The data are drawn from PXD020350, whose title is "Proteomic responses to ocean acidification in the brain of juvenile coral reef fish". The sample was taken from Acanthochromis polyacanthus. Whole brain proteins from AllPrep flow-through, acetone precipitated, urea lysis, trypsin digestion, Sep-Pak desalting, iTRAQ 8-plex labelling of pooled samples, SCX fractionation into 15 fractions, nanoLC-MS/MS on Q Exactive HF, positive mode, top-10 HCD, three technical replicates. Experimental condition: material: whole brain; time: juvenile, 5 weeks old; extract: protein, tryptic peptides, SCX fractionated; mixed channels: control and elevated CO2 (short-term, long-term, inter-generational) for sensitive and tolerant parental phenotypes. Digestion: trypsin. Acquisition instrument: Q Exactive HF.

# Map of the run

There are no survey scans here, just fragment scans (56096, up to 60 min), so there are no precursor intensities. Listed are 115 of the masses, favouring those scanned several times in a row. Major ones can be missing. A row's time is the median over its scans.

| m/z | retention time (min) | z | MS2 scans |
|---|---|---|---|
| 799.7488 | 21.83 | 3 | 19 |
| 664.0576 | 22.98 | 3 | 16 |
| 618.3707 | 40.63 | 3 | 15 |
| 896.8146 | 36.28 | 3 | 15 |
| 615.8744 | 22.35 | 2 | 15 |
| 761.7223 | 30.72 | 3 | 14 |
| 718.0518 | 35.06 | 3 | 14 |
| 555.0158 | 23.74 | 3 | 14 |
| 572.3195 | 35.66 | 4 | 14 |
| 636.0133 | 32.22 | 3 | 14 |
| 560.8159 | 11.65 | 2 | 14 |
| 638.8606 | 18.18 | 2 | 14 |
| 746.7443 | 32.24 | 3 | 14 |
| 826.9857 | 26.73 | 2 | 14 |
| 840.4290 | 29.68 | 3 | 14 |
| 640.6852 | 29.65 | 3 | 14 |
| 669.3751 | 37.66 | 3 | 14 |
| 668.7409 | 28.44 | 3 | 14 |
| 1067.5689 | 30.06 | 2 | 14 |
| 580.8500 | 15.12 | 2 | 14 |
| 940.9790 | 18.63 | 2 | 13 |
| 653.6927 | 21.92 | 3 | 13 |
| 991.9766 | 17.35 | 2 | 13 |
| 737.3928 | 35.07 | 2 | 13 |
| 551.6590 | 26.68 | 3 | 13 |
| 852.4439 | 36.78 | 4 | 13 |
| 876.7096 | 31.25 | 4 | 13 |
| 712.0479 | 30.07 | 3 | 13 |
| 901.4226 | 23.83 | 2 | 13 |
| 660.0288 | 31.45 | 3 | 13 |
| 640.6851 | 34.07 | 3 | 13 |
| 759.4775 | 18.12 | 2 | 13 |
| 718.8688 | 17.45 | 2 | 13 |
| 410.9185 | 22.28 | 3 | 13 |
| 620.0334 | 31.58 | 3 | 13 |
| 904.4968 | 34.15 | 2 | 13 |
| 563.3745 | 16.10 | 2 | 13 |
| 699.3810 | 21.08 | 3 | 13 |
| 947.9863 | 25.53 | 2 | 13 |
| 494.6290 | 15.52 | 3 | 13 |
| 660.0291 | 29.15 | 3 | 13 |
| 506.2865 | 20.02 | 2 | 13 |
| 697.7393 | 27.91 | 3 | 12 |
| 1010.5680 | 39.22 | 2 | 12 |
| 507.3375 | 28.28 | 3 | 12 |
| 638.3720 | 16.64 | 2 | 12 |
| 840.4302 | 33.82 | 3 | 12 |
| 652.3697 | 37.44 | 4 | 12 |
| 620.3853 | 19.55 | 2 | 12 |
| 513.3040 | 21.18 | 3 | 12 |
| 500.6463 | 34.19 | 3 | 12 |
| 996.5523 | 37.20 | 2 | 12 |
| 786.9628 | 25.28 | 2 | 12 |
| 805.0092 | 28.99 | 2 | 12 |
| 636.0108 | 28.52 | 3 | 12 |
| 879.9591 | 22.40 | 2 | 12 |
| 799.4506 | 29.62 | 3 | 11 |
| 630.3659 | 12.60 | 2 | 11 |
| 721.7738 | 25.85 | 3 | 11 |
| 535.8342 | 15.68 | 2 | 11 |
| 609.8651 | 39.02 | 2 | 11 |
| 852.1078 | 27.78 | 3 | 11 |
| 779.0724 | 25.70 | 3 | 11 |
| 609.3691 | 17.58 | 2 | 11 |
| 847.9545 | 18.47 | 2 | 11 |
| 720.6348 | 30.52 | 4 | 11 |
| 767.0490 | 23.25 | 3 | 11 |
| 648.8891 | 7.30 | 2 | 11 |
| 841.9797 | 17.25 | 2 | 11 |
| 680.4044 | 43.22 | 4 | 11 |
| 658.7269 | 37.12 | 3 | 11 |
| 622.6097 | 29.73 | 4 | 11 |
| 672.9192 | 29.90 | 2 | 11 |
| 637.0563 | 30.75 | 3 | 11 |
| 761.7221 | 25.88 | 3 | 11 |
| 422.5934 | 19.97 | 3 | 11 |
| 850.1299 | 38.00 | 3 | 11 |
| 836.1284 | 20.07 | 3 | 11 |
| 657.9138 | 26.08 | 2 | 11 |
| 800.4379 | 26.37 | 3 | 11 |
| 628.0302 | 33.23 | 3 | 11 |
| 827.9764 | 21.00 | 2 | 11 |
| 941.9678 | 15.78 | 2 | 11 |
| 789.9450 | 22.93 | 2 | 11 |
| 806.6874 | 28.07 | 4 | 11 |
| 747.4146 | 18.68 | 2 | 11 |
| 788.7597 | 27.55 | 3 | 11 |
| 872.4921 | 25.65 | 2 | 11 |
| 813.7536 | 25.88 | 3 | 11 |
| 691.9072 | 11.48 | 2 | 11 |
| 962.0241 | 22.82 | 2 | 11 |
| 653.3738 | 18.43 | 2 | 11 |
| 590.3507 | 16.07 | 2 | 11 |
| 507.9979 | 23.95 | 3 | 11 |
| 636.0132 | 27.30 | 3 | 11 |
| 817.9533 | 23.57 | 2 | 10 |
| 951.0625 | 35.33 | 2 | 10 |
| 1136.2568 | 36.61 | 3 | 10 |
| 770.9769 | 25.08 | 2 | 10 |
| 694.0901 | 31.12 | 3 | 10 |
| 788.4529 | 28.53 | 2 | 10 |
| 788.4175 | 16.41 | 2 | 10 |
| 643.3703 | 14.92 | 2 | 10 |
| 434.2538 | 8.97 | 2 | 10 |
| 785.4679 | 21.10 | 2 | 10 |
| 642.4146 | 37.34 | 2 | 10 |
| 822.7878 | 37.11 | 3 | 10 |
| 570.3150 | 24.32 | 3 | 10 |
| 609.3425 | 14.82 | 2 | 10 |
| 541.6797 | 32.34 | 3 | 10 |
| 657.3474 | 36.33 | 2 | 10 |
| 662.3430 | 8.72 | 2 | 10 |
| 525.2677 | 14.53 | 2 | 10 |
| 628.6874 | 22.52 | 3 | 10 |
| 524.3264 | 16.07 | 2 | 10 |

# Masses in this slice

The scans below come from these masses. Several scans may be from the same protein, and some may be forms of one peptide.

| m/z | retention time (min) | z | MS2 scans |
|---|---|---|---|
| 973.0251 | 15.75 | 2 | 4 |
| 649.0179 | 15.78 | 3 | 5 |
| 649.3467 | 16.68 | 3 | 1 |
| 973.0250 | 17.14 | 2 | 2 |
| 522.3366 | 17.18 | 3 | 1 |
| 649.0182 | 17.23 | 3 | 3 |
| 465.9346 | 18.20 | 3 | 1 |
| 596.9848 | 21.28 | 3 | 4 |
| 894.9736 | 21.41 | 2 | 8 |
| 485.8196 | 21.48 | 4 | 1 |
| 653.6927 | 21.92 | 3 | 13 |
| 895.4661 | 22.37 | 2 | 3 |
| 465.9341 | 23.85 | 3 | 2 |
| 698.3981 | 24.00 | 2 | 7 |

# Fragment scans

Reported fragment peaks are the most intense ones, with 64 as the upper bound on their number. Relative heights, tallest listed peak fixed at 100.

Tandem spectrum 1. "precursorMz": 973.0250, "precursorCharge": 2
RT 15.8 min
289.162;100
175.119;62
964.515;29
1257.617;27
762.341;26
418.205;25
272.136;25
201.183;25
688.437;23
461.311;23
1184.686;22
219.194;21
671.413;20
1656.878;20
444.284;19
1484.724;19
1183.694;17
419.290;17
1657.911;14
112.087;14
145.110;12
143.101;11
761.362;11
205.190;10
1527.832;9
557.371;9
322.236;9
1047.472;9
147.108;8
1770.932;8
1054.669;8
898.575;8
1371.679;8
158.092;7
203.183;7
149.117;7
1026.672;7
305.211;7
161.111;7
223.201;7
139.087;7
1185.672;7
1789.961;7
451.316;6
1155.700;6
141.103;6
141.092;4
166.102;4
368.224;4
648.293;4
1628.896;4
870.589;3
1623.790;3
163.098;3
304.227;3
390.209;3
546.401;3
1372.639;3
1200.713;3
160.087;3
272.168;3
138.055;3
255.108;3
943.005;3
Sequence: [+304.2054]-RLNPIGVENTEENR, probability 99%
Annotated peaks: 175.12: y_1, 289.16: y_2, 418.21: y_3, 648.29: y_5, 762.34: y_6, 1047.47: y_9, 1257.62: y_11, 1484.72: y_13, 461.31: b_1, 688.44: b_3, 898.58: b_5, 1054.67: b_7, 1183.69: b_8, 1527.83: b_11, 1656.88: b_12, 1770.93: b_13, 158.09: y_1-NH3, 272.14: y_2-NH3, 557.37: b_2-NH3, 671.41: b_3-NH3, 546.40: a_2, 1026.67: a_7, 1628.90: a_12, 964.52: precursor-NH3++, 112.09: imm R-NH3, 305.21: cleaved tag

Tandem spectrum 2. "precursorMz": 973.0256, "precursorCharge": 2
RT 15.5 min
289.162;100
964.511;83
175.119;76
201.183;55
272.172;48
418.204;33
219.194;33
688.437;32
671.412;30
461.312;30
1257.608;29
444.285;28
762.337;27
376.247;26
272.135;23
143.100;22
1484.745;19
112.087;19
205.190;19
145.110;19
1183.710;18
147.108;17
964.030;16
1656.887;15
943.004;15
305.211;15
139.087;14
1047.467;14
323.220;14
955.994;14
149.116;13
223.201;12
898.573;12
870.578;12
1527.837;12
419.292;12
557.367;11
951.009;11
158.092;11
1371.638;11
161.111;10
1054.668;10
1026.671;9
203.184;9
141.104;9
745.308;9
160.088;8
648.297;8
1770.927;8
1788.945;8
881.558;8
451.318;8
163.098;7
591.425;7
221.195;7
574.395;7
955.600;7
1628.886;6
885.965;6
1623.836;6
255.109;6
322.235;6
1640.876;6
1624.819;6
Same precursor as scan 1 and at about the same time. The peaks in common include that scan's y_1, y_2, y_3, y_5, y_6, y_9, y_11 and y_13.
Sequence: [+304.2054]-RLNPIGVENTEENR, probability 99%
Annotated peaks: 175.12: y_1, 289.16: y_2, 418.20: y_3, 648.30: y_5, 762.34: y_6, 1047.47: y_9, 1257.61: y_11, 1371.64: y_12, 1484.75: y_13, 461.31: b_1, 574.40: b_2, 688.44: b_3, 898.57: b_5, 955.60: b_6, 1054.67: b_7, 1183.71: b_8, 1527.84: b_11, 1656.89: b_12, 1770.93: b_13, 885.97: b_13++, 158.09: y_1-NH3, 272.14: y_2-NH3, 745.31: y_6-NH3, 557.37: b_2-NH3, 671.41: b_3-NH3, 881.56: b_5-NH3, 870.58: a_5, 1026.67: a_7, 1628.89: a_12, 964.03: precursor-H2O++, 964.51: precursor-NH3++, 112.09: imm R-NH3, 305.21: cleaved tag

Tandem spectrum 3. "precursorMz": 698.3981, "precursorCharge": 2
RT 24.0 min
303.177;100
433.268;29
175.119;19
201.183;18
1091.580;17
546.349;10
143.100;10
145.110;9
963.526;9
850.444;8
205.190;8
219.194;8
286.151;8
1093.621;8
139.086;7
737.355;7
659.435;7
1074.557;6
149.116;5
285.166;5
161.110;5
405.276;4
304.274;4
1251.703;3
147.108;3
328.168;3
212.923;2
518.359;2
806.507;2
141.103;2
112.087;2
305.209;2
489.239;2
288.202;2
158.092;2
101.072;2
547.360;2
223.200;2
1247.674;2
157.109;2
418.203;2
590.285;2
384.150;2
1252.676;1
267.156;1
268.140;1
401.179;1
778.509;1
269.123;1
Sequence: [+304.2054]-QLLFTADQR, probability 99%
Annotated peaks: 175.12: y_1, 303.18: y_2, 418.20: y_3, 489.24: y_4, 590.29: y_5, 737.36: y_6, 850.44: y_7, 963.53: y_8, 433.27: b_1, 546.35: b_2, 659.44: b_3, 806.51: b_4, 1093.62: b_7, 157.11: y_1-H2O, 158.09: y_1-NH3, 285.17: y_2-H2O, 286.15: y_2-NH3, 401.18: y_3-NH3, 405.28: a_1, 518.36: a_2, 778.51: a_4, 101.07: imm Q, 112.09: imm R-NH3

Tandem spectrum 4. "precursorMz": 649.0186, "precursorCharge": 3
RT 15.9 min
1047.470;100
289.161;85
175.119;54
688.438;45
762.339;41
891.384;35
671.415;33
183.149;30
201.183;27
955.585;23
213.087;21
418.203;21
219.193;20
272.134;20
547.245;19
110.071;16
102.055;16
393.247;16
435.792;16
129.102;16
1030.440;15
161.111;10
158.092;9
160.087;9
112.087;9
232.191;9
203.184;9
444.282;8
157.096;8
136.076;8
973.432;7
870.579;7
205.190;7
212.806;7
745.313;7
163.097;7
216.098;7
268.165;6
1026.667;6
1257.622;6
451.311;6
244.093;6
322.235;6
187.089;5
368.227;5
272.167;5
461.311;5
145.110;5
Same neutral mass as scan 1, in a different charge state and at about the same time. Shared peaks include that scan's b_1, b_3, y_1, y_2, y_3, y_6, y_9 and y_11.
Sequence: [+304.2054]-RLNPIGVENTEENR, probability 99%
Annotated peaks: 175.12: y_1, 289.16: y_2, 418.20: y_3, 547.25: y_4, 762.34: y_6, 891.38: y_7, 1047.47: y_9, 1257.62: y_11, 461.31: b_1, 688.44: b_3, 393.25: b_4++, 955.59: b_6, 158.09: y_1-NH3, 272.13: y_2-NH3, 745.31: y_6-NH3, 973.43: y_8-NH3, 1030.44: y_9-NH3, 671.42: b_3-NH3, 129.10: int(GV-CO), 157.10: int(GV), 216.10: int(NT), 244.09: int(EN), 268.17: int(PIG), 102.06: imm E, 112.09: imm R-NH3

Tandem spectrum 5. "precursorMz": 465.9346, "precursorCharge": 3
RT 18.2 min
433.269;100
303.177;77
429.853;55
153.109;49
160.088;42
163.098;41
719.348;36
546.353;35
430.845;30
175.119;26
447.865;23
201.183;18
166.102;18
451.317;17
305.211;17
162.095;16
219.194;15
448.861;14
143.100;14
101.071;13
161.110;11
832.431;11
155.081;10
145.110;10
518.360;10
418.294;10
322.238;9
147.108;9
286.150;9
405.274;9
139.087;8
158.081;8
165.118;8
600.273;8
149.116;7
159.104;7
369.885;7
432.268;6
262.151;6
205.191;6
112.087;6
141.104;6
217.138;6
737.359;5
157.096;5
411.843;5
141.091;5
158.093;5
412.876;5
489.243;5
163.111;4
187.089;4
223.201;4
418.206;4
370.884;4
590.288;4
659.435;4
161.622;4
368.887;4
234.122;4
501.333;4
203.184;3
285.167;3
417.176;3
The same neutral mass as scan 3, in a different charge state, but 6 min earlier. Shared peaks include scan 3's b_2, b_3, y_1, y_2, y_3, y_4, y_5 and y_6.
Sequence: [+304.2054]-QLLFTADQR, probability 99%
Annotated peaks: 175.12: y_1, 303.18: y_2, 418.21: y_3, 489.24: y_4, 590.29: y_5, 737.36: y_6, 433.27: b_1, 546.35: b_2, 659.44: b_3, 158.09: y_1-NH3, 285.17: y_2-H2O, 286.15: y_2-NH3, 719.35: y_6-H2O, 832.43: y_7-H2O, 405.27: a_1, 518.36: a_2, 101.07: imm Q, 112.09: imm R-NH3, 305.21: cleaved tag

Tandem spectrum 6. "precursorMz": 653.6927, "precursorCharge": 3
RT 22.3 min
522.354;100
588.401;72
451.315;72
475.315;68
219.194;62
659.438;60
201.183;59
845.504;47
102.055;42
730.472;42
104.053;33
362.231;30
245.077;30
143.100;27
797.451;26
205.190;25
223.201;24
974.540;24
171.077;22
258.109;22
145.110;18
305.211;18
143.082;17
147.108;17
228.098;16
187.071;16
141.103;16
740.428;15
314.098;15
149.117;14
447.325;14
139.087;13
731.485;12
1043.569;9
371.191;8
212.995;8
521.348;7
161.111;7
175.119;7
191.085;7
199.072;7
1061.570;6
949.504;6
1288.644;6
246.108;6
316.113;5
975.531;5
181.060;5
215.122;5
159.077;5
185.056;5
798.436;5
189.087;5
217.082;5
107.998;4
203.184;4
Sequence: [+304.2054]-GILAADESTGSMAK[+304.2054], probability 99%
Annotated peaks: 451.32: y_1, 522.35: y_2, 740.43: y_4, 797.45: y_5, 362.23: b_1, 475.32: b_2, 588.40: b_3, 659.44: b_4, 730.47: b_5, 845.50: b_6, 974.54: b_7, 1061.57: b_8, 1043.57: b_8-H2O, 1288.64: b_11-H2O, 447.33: a_2, 143.08: int(AA), 159.08: int(TG), 171.08: int(ST-H2O), 187.07: int(AD), 189.09: int(ST), 199.07: int(ES-H2O), 217.08: int(ES), 228.10: int(STG-H2O), 245.08: int(DE), 246.11: int(STG), 258.11: int(AAD), 316.11: int(ADE), 371.19: int(LAAD), 102.06: imm E, 104.05: imm M, 305.21: cleaved tag

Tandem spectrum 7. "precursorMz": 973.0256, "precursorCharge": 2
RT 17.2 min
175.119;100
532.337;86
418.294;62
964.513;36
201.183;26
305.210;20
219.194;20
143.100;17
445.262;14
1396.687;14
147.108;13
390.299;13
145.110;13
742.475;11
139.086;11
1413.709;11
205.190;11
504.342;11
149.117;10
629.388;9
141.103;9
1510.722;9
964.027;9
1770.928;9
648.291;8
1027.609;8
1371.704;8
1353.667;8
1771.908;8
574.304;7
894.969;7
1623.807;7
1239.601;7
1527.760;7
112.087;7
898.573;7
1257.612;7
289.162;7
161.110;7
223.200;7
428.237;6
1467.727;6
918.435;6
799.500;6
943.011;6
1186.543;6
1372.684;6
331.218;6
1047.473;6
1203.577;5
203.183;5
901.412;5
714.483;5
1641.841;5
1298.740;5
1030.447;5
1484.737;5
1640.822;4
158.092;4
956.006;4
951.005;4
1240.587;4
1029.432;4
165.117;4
Sequence: [+304.2054]-LNPIGVENTEENRR, probability 99%
Annotated peaks: 175.12: y_1, 331.22: y_2, 445.26: y_3, 574.30: y_4, 918.44: y_7, 1047.47: y_8, 1203.58: y_10, 1413.71: y_12, 1527.76: y_13, 418.29: b_1, 532.34: b_2, 629.39: b_3, 742.48: b_4, 799.50: b_5, 898.57: b_6, 1027.61: b_7, 1770.93: b_13, 158.09: y_1-NH3, 428.24: y_3-NH3, 901.41: y_7-NH3, 1030.45: y_8-NH3, 1186.54: y_10-NH3, 1396.69: y_12-NH3, 1510.72: y_13-NH3, 390.30: a_1, 504.34: a_2, 714.48: a_4, 964.03: precursor-H2O++, 964.51: precursor-NH3++, 112.09: imm R-NH3, 305.21: cleaved tag

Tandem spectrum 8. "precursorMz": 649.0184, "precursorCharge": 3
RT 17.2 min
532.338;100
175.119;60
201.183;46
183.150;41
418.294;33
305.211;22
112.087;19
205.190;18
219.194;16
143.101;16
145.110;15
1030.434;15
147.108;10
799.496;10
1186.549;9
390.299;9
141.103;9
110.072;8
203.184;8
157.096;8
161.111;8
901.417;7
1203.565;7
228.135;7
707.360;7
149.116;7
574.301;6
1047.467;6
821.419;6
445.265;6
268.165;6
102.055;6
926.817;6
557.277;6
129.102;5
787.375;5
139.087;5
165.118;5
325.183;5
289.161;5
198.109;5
Same neutral mass as scan 7, in a different charge state and at about the same time. Shared peaks include scan 7's b_1, b_2, b_5, y_1, y_3, y_4, y_8 and y_10.
Sequence: [+304.2054]-LNPIGVENTEENRR, probability 99%
Annotated peaks: 175.12: y_1, 445.27: y_3, 574.30: y_4, 1047.47: y_8, 1203.57: y_10, 707.36: y_12++, 418.29: b_1, 532.34: b_2, 799.50: b_5, 557.28: y_4-NH3, 787.38: y_6-NH3, 901.42: y_7-NH3, 1186.55: y_10-NH3, 390.30: a_1, 129.10: int(GV-CO), 157.10: int(GV), 268.17: int(PIG), 102.06: imm E, 112.09: imm R-NH3, 305.21: cleaved tag

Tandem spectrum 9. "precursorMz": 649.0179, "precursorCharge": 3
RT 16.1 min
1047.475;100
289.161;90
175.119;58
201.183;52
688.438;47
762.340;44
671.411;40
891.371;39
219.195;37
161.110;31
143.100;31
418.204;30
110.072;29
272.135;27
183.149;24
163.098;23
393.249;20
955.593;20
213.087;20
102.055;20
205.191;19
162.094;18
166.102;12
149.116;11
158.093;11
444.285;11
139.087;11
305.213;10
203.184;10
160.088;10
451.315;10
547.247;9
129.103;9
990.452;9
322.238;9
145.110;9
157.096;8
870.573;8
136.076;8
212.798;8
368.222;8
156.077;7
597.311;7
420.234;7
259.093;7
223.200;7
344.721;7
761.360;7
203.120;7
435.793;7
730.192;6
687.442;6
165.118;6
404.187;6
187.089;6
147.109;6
Same precursor as scan 4 and at about the same time. Shared peaks include scan 4's b_6, y_1, y_2, y_3, y_4, y_6, y_7 and y_9.
Sequence: [+304.2054]-RLNPIGVENTEENR, probability 99%
Annotated peaks: 175.12: y_1, 289.16: y_2, 418.20: y_3, 547.25: y_4, 762.34: y_6, 891.37: y_7, 990.45: y_8, 1047.48: y_9, 688.44: b_3, 344.72: b_3++, 393.25: b_4++, 955.59: b_6, 158.09: y_1-NH3, 272.14: y_2-NH3, 671.41: b_3-NH3, 129.10: int(GV-CO), 157.10: int(GV), 259.09: int(EE), 102.06: imm E, 305.21: cleaved tag

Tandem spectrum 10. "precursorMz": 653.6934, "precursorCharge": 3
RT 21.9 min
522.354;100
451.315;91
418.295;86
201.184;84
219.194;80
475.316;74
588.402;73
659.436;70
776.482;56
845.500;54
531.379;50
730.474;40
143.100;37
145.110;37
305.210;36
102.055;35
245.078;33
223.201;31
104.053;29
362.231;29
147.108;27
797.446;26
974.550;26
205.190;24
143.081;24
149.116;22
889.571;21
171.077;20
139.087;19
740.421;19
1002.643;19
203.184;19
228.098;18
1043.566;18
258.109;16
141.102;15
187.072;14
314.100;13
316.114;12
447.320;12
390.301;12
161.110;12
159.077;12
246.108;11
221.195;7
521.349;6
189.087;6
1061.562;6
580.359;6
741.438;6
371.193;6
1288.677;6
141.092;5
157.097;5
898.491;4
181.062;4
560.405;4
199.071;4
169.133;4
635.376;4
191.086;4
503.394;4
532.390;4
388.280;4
The same precursor as scan 6 and at about the same time. Shared peaks include that scan's b_5, b_6, b_7, b_8, y_1, y_2, y_4 and y_5.
Sequence: [+304.2054]-GILAADESTGSMAK[+304.2054], probability 99%
Annotated peaks: 451.32: y_1, 522.35: y_2, 740.42: y_4, 797.45: y_5, 898.49: y_6, 362.23: b_1, 475.32: b_2, 588.40: b_3, 659.44: b_4, 730.47: b_5, 845.50: b_6, 974.55: b_7, 1061.56: b_8, 1043.57: b_8-H2O, 1288.68: b_11-H2O, 447.32: a_2, 560.41: a_3, 143.08: int(AA), 159.08: int(TG), 171.08: int(ST-H2O), 187.07: int(AD), 189.09: int(ST), 228.10: int(STG-H2O), 245.08: int(DE), 246.11: int(STG), 258.11: int(AAD), 316.11: int(ADE), 371.19: int(LAAD), 102.06: imm E, 104.05: imm M, 305.21: cleaved tag

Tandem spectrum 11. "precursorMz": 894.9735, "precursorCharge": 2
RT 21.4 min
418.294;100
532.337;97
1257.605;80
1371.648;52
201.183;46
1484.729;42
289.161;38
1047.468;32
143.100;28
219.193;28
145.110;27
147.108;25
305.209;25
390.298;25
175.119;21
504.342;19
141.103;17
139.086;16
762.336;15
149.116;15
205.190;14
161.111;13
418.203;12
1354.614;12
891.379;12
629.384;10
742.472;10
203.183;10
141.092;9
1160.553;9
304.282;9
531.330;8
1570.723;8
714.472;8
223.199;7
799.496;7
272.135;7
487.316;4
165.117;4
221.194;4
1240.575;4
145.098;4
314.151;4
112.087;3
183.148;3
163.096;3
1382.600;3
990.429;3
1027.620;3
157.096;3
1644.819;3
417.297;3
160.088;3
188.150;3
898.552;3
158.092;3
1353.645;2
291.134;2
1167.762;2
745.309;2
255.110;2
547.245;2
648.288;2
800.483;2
Compared with scan 9, this peptide measures about 156.10 Da lighter. Recurring here: that scan's y_1, y_2, y_3, y_4, y_6, y_7 and y_9. Shifted by that mass: scan 9's b_3 to 532.34 (b_2 here), b_6 to 799.50 (b_5 here).
Sequence: [+304.2054]-LNPIGVENTEENR, probability 99%
Annotated peaks: 175.12: y_1, 289.16: y_2, 418.20: y_3, 547.25: y_4, 648.29: y_5, 762.34: y_6, 891.38: y_7, 1047.47: y_9, 1160.55: y_10, 1257.61: y_11, 1371.65: y_12, 418.29: b_1, 532.34: b_2, 629.38: b_3, 742.47: b_4, 799.50: b_5, 898.55: b_6, 1027.62: b_7, 158.09: y_1-NH3, 272.14: y_2-NH3, 745.31: y_6-NH3, 1240.58: y_11-NH3, 1353.65: y_12-H2O, 1354.61: y_12-NH3, 390.30: a_1, 504.34: a_2, 157.10: int(GV), 112.09: imm R-NH3, 305.21: cleaved tag

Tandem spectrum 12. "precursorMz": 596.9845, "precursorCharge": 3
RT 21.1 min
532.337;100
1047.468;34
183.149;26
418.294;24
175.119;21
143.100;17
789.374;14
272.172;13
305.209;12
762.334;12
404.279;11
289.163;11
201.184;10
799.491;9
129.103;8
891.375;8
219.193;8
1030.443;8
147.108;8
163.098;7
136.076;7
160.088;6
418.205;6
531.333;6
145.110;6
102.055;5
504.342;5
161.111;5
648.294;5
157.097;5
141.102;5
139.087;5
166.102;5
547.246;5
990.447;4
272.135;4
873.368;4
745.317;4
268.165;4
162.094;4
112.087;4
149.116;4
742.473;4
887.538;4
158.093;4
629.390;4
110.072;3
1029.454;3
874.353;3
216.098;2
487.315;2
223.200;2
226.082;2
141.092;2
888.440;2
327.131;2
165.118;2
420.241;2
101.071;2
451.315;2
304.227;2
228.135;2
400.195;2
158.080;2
The same neutral mass as scan 11, at another charge and at about the same time. Recurring here: scan 11's y_1, y_2, y_3, y_4, y_5, y_6, y_7 and y_9.
Sequence: [+304.2054]-LNPIGVENTEENR, probability 99%
Annotated peaks: 175.12: y_1, 289.16: y_2, 418.21: y_3, 547.25: y_4, 648.29: y_5, 762.33: y_6, 891.38: y_7, 990.45: y_8, 1047.47: y_9, 418.29: b_1, 532.34: b_2, 629.39: b_3, 742.47: b_4, 799.49: b_5, 158.09: y_1-NH3, 272.14: y_2-NH3, 400.20: y_3-H2O, 745.32: y_6-NH3, 873.37: y_7-H2O, 874.35: y_7-NH3, 1029.45: y_9-H2O, 1030.44: y_9-NH3, 504.34: a_2, 129.10: int(GV-CO), 157.10: int(GV), 216.10: int(NT), 268.17: int(PIG), 102.06: imm E, 112.09: imm R-NH3, 305.21: cleaved tag

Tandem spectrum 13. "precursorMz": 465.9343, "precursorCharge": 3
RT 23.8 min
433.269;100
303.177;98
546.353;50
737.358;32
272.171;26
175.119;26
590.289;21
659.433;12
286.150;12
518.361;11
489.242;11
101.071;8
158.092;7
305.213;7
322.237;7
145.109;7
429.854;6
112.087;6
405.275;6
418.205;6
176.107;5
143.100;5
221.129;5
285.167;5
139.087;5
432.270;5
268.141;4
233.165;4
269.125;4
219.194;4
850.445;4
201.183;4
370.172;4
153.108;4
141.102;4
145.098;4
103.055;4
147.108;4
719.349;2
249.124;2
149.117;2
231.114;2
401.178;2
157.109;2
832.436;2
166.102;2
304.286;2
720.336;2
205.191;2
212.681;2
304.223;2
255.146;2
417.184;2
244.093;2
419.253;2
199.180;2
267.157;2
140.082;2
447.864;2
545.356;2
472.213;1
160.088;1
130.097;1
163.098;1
Same neutral mass as scan 3, in a different charge state and at about the same time. Recurring here: scan 3's b_3, y_1, y_2, y_3, y_4, y_5, y_6 and y_7.
Sequence: [+304.2054]-QLLFTADQR, probability 99%
Annotated peaks: 175.12: y_1, 303.18: y_2, 418.21: y_3, 489.24: y_4, 590.29: y_5, 737.36: y_6, 850.45: y_7, 433.27: b_1, 546.35: b_2, 659.43: b_3, 157.11: y_1-H2O, 158.09: y_1-NH3, 285.17: y_2-H2O, 286.15: y_2-NH3, 401.18: y_3-NH3, 472.21: y_4-NH3, 719.35: y_6-H2O, 720.34: y_6-NH3, 832.44: y_7-H2O, 405.28: a_1, 518.36: a_2, 221.13: int(FT-CO), 231.11: int(FT-H2O), 244.09: int(DQ), 249.12: int(FT), 101.07: imm Q, 112.09: imm R-NH3, 305.21: cleaved tag

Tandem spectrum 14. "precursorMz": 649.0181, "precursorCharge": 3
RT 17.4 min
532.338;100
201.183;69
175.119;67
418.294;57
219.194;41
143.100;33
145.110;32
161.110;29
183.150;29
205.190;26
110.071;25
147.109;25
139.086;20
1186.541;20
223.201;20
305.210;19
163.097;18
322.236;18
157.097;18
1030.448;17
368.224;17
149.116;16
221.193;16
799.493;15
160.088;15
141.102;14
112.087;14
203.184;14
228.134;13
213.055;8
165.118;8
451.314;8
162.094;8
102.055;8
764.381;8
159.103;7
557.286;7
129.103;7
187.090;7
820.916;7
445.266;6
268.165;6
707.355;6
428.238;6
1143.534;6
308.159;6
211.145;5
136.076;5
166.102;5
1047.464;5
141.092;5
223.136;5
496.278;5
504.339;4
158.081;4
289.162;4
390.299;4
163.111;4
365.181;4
Same precursor as scan 8 and at about the same time. Recurring here: that scan's b_1, b_2, b_5, y_1, y_3, y_8 and y_12++.
Sequence: [+304.2054]-LNPIGVENTEENRR, probability 90%
Annotated peaks: 175.12: y_1, 445.27: y_3, 223.14: y_3++, 1047.46: y_8, 707.36: y_12++, 764.38: y_13++, 418.29: b_1, 532.34: b_2, 799.49: b_5, 428.24: y_3-NH3, 557.29: y_4-NH3, 1030.45: y_8-NH3, 1186.54: y_10-NH3, 390.30: a_1, 504.34: a_2, 268.17: int(PIG), 496.28: int(PIGVE), 102.06: imm E, 112.09: imm R-NH3, 305.21: cleaved tag

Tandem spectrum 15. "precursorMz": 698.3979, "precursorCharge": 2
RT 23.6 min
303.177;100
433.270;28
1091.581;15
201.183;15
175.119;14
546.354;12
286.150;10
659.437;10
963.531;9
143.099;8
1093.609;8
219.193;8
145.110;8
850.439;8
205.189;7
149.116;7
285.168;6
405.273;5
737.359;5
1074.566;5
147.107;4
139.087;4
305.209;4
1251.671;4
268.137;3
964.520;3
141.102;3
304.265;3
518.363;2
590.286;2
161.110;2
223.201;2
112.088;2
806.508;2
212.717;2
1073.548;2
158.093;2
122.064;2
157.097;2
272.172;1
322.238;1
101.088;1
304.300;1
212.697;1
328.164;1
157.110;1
The same neutral mass as scan 13, at another charge and at about the same time. The peaks in common include scan 13's b_1, b_2, b_3, y_1, y_2, y_5, y_6 and y_7.
Sequence: [+304.2054]-QLLFTADQR, probability 99%
Annotated peaks: 175.12: y_1, 303.18: y_2, 590.29: y_5, 737.36: y_6, 850.44: y_7, 963.53: y_8, 433.27: b_1, 546.35: b_2, 659.44: b_3, 806.51: b_4, 1093.61: b_7, 158.09: y_1-NH3, 285.17: y_2-H2O, 286.15: y_2-NH3, 405.27: a_1, 518.36: a_2, 112.09: imm R-NH3, 305.21: cleaved tag

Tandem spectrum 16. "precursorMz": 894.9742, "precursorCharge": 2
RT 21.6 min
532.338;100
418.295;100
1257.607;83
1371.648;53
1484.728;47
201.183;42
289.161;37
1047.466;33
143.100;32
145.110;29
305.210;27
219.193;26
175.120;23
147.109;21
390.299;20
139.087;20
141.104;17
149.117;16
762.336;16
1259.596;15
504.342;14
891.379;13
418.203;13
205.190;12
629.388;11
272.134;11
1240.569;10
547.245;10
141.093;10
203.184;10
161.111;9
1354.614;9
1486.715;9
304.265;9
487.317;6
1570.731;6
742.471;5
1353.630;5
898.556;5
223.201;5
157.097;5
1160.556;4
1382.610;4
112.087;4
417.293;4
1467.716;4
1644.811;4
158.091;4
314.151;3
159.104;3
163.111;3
The same precursor as scan 11 and at about the same time. The peaks in common include that scan's y_3, y_4, y_6, y_7, y_9, y_10, y_11 and y_12.
Sequence: [+304.2054]-LNPIGVENTEENR, probability 99%
Annotated peaks: 175.12: y_1, 289.16: y_2, 418.20: y_3, 547.25: y_4, 762.34: y_6, 891.38: y_7, 1047.47: y_9, 1160.56: y_10, 1257.61: y_11, 1371.65: y_12, 418.30: b_1, 532.34: b_2, 629.39: b_3, 742.47: b_4, 898.56: b_6, 158.09: y_1-NH3, 272.13: y_2-NH3, 1240.57: y_11-NH3, 1353.63: y_12-H2O, 1354.61: y_12-NH3, 390.30: a_1, 504.34: a_2, 157.10: int(GV), 112.09: imm R-NH3, 305.21: cleaved tag

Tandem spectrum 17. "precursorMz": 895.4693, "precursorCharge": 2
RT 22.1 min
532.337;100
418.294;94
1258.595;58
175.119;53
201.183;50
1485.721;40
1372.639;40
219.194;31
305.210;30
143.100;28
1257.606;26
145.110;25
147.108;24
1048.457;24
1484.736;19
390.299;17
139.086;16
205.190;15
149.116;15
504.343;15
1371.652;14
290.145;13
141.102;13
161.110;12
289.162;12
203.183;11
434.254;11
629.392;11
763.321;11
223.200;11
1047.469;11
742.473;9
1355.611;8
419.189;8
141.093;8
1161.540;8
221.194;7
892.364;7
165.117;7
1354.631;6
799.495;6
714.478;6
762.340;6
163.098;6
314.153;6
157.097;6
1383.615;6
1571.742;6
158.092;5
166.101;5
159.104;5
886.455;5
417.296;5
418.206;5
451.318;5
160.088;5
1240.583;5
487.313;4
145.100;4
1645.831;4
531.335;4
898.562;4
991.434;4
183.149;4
Against scan 16, the neutral mass is about 0.99 Da heavier. Shared peaks include that scan's b_1, b_2, b_3, b_4, b_6 and y_1. Shifted by that mass: scan 16's y_2 to 290.15, y_3 to 419.19, y_6 to 763.32, y_7 to 892.36, y_9 to 1048.46.
Sequence: [+304.2054]-LNPIGVENTEEN[+0.9840]R, probability 90%
Annotated peaks: 175.12: y_1, 290.15: y_2, 419.19: y_3, 763.32: y_6, 892.36: y_7, 991.43: y_8, 1048.46: y_9, 1161.54: y_10, 1258.60: y_11, 1372.64: y_12, 418.29: b_1, 532.34: b_2, 629.39: b_3, 742.47: b_4, 799.50: b_5, 898.56: b_6, 158.09: y_1-NH3, 1240.58: y_11-H2O, 1354.63: y_12-H2O, 1355.61: y_12-NH3, 390.30: a_1, 504.34: a_2, 714.48: a_4, 886.46: precursor-H2O++, 157.10: int(GV), 305.21: cleaved tag

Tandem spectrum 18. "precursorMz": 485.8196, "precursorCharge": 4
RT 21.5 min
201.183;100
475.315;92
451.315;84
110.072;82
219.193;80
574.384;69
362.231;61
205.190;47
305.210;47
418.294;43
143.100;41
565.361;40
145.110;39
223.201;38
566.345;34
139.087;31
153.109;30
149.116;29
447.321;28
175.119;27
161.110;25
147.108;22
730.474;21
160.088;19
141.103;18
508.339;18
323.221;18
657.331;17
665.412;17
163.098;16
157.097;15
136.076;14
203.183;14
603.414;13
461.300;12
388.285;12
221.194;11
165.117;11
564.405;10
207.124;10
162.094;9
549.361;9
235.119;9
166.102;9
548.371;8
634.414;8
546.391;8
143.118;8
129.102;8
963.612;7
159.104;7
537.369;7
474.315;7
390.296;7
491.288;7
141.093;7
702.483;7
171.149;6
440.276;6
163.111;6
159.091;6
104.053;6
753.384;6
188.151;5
Sequence: [+304.2054]-GIVVGIK[+304.2054]VDK[+304.2054], probability 99%
Annotated peaks: 451.32: y_1, 566.35: y_2, 665.41: y_3, 549.36: y_4++, 634.41: y_6++, 362.23: b_1, 475.32: b_2, 574.38: b_3, 730.47: b_5, 447.32: a_2, 546.39: a_3, 702.48: a_5, 603.41: int(GIK[+304.2054]), 305.21: cleaved tag

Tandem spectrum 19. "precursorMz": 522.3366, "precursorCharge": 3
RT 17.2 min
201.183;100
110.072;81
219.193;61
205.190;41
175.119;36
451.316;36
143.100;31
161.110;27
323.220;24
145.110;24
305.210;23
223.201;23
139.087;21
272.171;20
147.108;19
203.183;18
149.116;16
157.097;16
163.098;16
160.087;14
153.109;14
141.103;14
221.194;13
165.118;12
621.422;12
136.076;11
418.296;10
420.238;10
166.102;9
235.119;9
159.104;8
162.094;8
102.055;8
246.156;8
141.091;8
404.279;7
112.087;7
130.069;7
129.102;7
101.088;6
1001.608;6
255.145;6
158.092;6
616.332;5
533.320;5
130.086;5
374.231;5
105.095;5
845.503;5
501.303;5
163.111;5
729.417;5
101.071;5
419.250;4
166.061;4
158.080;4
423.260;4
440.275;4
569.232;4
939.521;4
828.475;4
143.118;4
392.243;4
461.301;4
Sequence: [+304.2054]-DRGIVVGIK[+304.2054], probability 90%
Annotated peaks: 451.32: y_1, 621.42: y_3, 420.24: b_1, 845.50: b_5, 423.26: b_5++, 1001.61: b_7, 501.30: b_7++, 616.33: b_3-NH3, 729.42: b_4-NH3, 828.48: b_5-NH3, 392.24: a_1, 112.09: imm R-NH3, 305.21: cleaved tag

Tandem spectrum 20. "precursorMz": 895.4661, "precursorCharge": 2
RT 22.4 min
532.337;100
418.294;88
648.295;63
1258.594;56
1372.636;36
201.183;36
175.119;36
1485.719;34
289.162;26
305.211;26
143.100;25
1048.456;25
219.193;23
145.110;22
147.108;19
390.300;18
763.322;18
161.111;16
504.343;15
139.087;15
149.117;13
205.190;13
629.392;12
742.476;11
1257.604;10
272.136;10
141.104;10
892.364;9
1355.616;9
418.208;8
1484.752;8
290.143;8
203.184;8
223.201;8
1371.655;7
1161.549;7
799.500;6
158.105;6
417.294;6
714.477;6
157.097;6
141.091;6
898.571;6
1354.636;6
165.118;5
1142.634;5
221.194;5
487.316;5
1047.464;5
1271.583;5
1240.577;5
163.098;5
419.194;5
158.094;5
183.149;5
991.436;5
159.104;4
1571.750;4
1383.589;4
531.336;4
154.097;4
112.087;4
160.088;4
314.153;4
The same precursor as scan 17 and at about the same time. A modification may sit on another residue here, which would move the fragments between the two sites. The peaks in common include scan 17's y_1, y_6, y_7, y_8, y_9, y_10, y_11 and y_12.
Sequence: [+304.2054]-LNPIGVEN[+0.9840]TEENR, probability 99%
Annotated peaks: 175.12: y_1, 289.16: y_2, 418.21: y_3, 648.30: y_5, 763.32: y_6, 892.36: y_7, 991.44: y_8, 1048.46: y_9, 1161.55: y_10, 1258.59: y_11, 1372.64: y_12, 418.29: b_1, 532.34: b_2, 629.39: b_3, 742.48: b_4, 799.50: b_5, 898.57: b_6, 1142.63: b_8, 158.09: y_1-NH3, 272.14: y_2-NH3, 1240.58: y_11-H2O, 1354.64: y_12-H2O, 1355.62: y_12-NH3, 1484.75: b_11-NH3, 390.30: a_1, 504.34: a_2, 714.48: a_4, 157.10: int(GV), 112.09: imm R-NH3, 305.21: cleaved tag

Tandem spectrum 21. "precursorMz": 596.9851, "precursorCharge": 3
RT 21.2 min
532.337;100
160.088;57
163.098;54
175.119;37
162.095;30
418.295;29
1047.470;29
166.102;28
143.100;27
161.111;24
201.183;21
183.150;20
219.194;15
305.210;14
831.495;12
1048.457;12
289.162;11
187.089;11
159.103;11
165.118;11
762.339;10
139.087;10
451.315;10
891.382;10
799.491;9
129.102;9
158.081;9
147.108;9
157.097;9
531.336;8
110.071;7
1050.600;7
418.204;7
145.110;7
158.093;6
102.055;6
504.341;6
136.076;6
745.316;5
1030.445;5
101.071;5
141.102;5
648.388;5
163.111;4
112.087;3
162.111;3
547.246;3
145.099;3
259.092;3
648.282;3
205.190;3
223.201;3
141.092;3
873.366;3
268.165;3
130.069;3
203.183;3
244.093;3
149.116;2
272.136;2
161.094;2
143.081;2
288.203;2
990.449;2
The same neutral mass as scan 16, at another charge and at about the same time. The peaks in common include scan 16's b_2, y_1, y_2, y_3, y_4, y_6, y_7 and y_9.
Sequence: [+304.2054]-LNPIGVENTEENR, probability 99%
Annotated peaks: 175.12: y_1, 289.16: y_2, 418.20: y_3, 547.25: y_4, 648.28: y_5, 762.34: y_6, 891.38: y_7, 990.45: y_8, 1047.47: y_9, 418.30: b_1, 532.34: b_2, 799.49: b_5, 158.09: y_1-NH3, 272.14: y_2-NH3, 745.32: y_6-NH3, 873.37: y_7-H2O, 1030.45: y_9-NH3, 504.34: a_2, 268.17: int(PIG), 102.06: imm E, 112.09: imm R-NH3, 305.21: cleaved tag

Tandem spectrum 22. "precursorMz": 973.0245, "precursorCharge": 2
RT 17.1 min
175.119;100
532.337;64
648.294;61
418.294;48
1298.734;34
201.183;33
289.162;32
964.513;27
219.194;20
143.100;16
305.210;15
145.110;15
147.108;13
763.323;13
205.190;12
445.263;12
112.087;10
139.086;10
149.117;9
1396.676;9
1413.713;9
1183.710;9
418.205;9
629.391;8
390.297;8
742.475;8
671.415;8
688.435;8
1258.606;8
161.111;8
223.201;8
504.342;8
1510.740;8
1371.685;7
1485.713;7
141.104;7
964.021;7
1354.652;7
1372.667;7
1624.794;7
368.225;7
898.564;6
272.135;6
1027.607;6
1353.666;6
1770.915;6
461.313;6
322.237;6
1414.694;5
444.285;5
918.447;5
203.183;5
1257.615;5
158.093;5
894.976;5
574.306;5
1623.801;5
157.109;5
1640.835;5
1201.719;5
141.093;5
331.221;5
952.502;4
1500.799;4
Same neutral mass as scan 8, in a different charge state and at about the same time. The peaks in common include that scan's b_1, b_2, y_1, y_3 and y_4.
Sequence: [+304.2054]-LNPIGVENTEENRR, probability 98%
Annotated peaks: 175.12: y_1, 331.22: y_2, 445.26: y_3, 574.31: y_4, 918.45: y_7, 1413.71: y_12, 418.29: b_1, 532.34: b_2, 629.39: b_3, 742.48: b_4, 898.56: b_6, 1027.61: b_7, 1500.80: b_11, 1770.92: b_13, 157.11: y_1-H2O, 158.09: y_1-NH3, 1396.68: y_12-NH3, 1510.74: y_13-NH3, 390.30: a_1, 504.34: a_2, 964.02: precursor-H2O++, 964.51: precursor-NH3++, 112.09: imm R-NH3, 305.21: cleaved tag

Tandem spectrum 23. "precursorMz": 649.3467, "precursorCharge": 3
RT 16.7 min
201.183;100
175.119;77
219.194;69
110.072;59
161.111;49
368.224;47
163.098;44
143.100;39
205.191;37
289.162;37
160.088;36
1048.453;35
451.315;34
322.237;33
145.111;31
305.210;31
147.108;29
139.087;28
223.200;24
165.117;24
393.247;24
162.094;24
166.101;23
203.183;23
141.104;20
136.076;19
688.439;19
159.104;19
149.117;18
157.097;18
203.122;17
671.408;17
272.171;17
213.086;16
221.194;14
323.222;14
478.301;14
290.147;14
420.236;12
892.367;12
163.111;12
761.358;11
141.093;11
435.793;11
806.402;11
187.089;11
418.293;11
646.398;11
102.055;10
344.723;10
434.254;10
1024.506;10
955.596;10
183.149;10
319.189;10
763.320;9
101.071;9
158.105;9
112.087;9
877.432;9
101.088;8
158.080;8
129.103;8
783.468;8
Against scan 2, this peptide measures about 0.98 Da heavier. The peaks in common include scan 2's b_3, b_6 and y_1. Shifted by that mass: scan 2's y_2 to 290.15, y_6 to 763.32, y_9 to 1048.45.
Sequence: [+304.2054]-RLNPIGVENTEEN[+0.9840]R, probability 60% or [+304.2054]-RLNPIGVEN[+0.9840]TEENR, probability 35%
The doubt is over which residue is modified.
Annotated peaks (best match): 175.12: y_1, 290.15: y_2, 763.32: y_6, 892.37: y_7, 1048.45: y_9, 688.44: b_3, 344.72: b_3++, 393.25: b_4++, 955.60: b_6, 478.30: b_6++, 671.41: b_3-NH3, 102.06: imm E, 112.09: imm R-NH3, 305.21: cleaved tag

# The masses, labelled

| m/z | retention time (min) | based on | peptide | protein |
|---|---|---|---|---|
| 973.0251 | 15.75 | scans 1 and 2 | [+304.2054]-RLNPIGVENTEENR | Fructose-bisphosphate aldolase (A0A3Q1ERN4) |
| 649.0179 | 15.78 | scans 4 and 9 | [+304.2054]-RLNPIGVENTEENR | Fructose-bisphosphate aldolase (A0A3Q1ERN4) |
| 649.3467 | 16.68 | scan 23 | [+304.2054]-RLNPIGVENTEEN[+0.9840]R (site uncertain) | Fructose-bisphosphate aldolase (A0A3Q1ERN4) |
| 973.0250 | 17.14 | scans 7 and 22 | [+304.2054]-LNPIGVENTEENRR | Fructose-bisphosphate aldolase (A0A3Q1ERN4) |
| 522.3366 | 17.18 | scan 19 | [+304.2054]-DRGIVVGIK[+304.2054] | Fructose-bisphosphate aldolase (A0A3Q1ERN4) |
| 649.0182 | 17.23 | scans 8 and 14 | [+304.2054]-LNPIGVENTEENRR | Fructose-bisphosphate aldolase (A0A3Q1ERN4) |
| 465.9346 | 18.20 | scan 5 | [+304.2054]-QLLFTADQR | Fructose-bisphosphate aldolase (A0A3Q1ERN4) |
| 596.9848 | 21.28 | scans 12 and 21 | [+304.2054]-LNPIGVENTEENR | Fructose-bisphosphate aldolase (A0A3Q1ERN4) |
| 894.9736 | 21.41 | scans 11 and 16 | [+304.2054]-LNPIGVENTEENR | Fructose-bisphosphate aldolase (A0A3Q1ERN4) |
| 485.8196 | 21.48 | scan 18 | [+304.2054]-GIVVGIK[+304.2054]VDK[+304.2054] | Fructose-bisphosphate aldolase (A0A3Q1ERN4) |
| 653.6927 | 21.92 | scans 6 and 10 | [+304.2054]-GILAADESTGSMAK[+304.2054] | Fructose-bisphosphate aldolase (A0A3Q1ERN4) |
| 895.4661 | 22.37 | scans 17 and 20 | [+304.2054]-LNPIGVEN[+0.9840]TEENR | Fructose-bisphosphate aldolase (A0A3Q1ERN4) |
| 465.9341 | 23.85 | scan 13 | [+304.2054]-QLLFTADQR | Fructose-bisphosphate aldolase (A0A3Q1ERN4) |
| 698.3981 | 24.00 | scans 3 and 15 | [+304.2054]-QLLFTADQR | Fructose-bisphosphate aldolase (A0A3Q1ERN4) |

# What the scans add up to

- Scans 1, 2, 3, 4, 5, 6, 7, 8, 9, 10, 11, 12, 13, 14, 15, 16, 17, 18, 19, 20, 21, 22 and 23: 7 peptides of Fructose-bisphosphate aldolase (A0A3Q1ERN4). These scans cover residues 29-57, 61-69 and 100-111 of its 363 residues.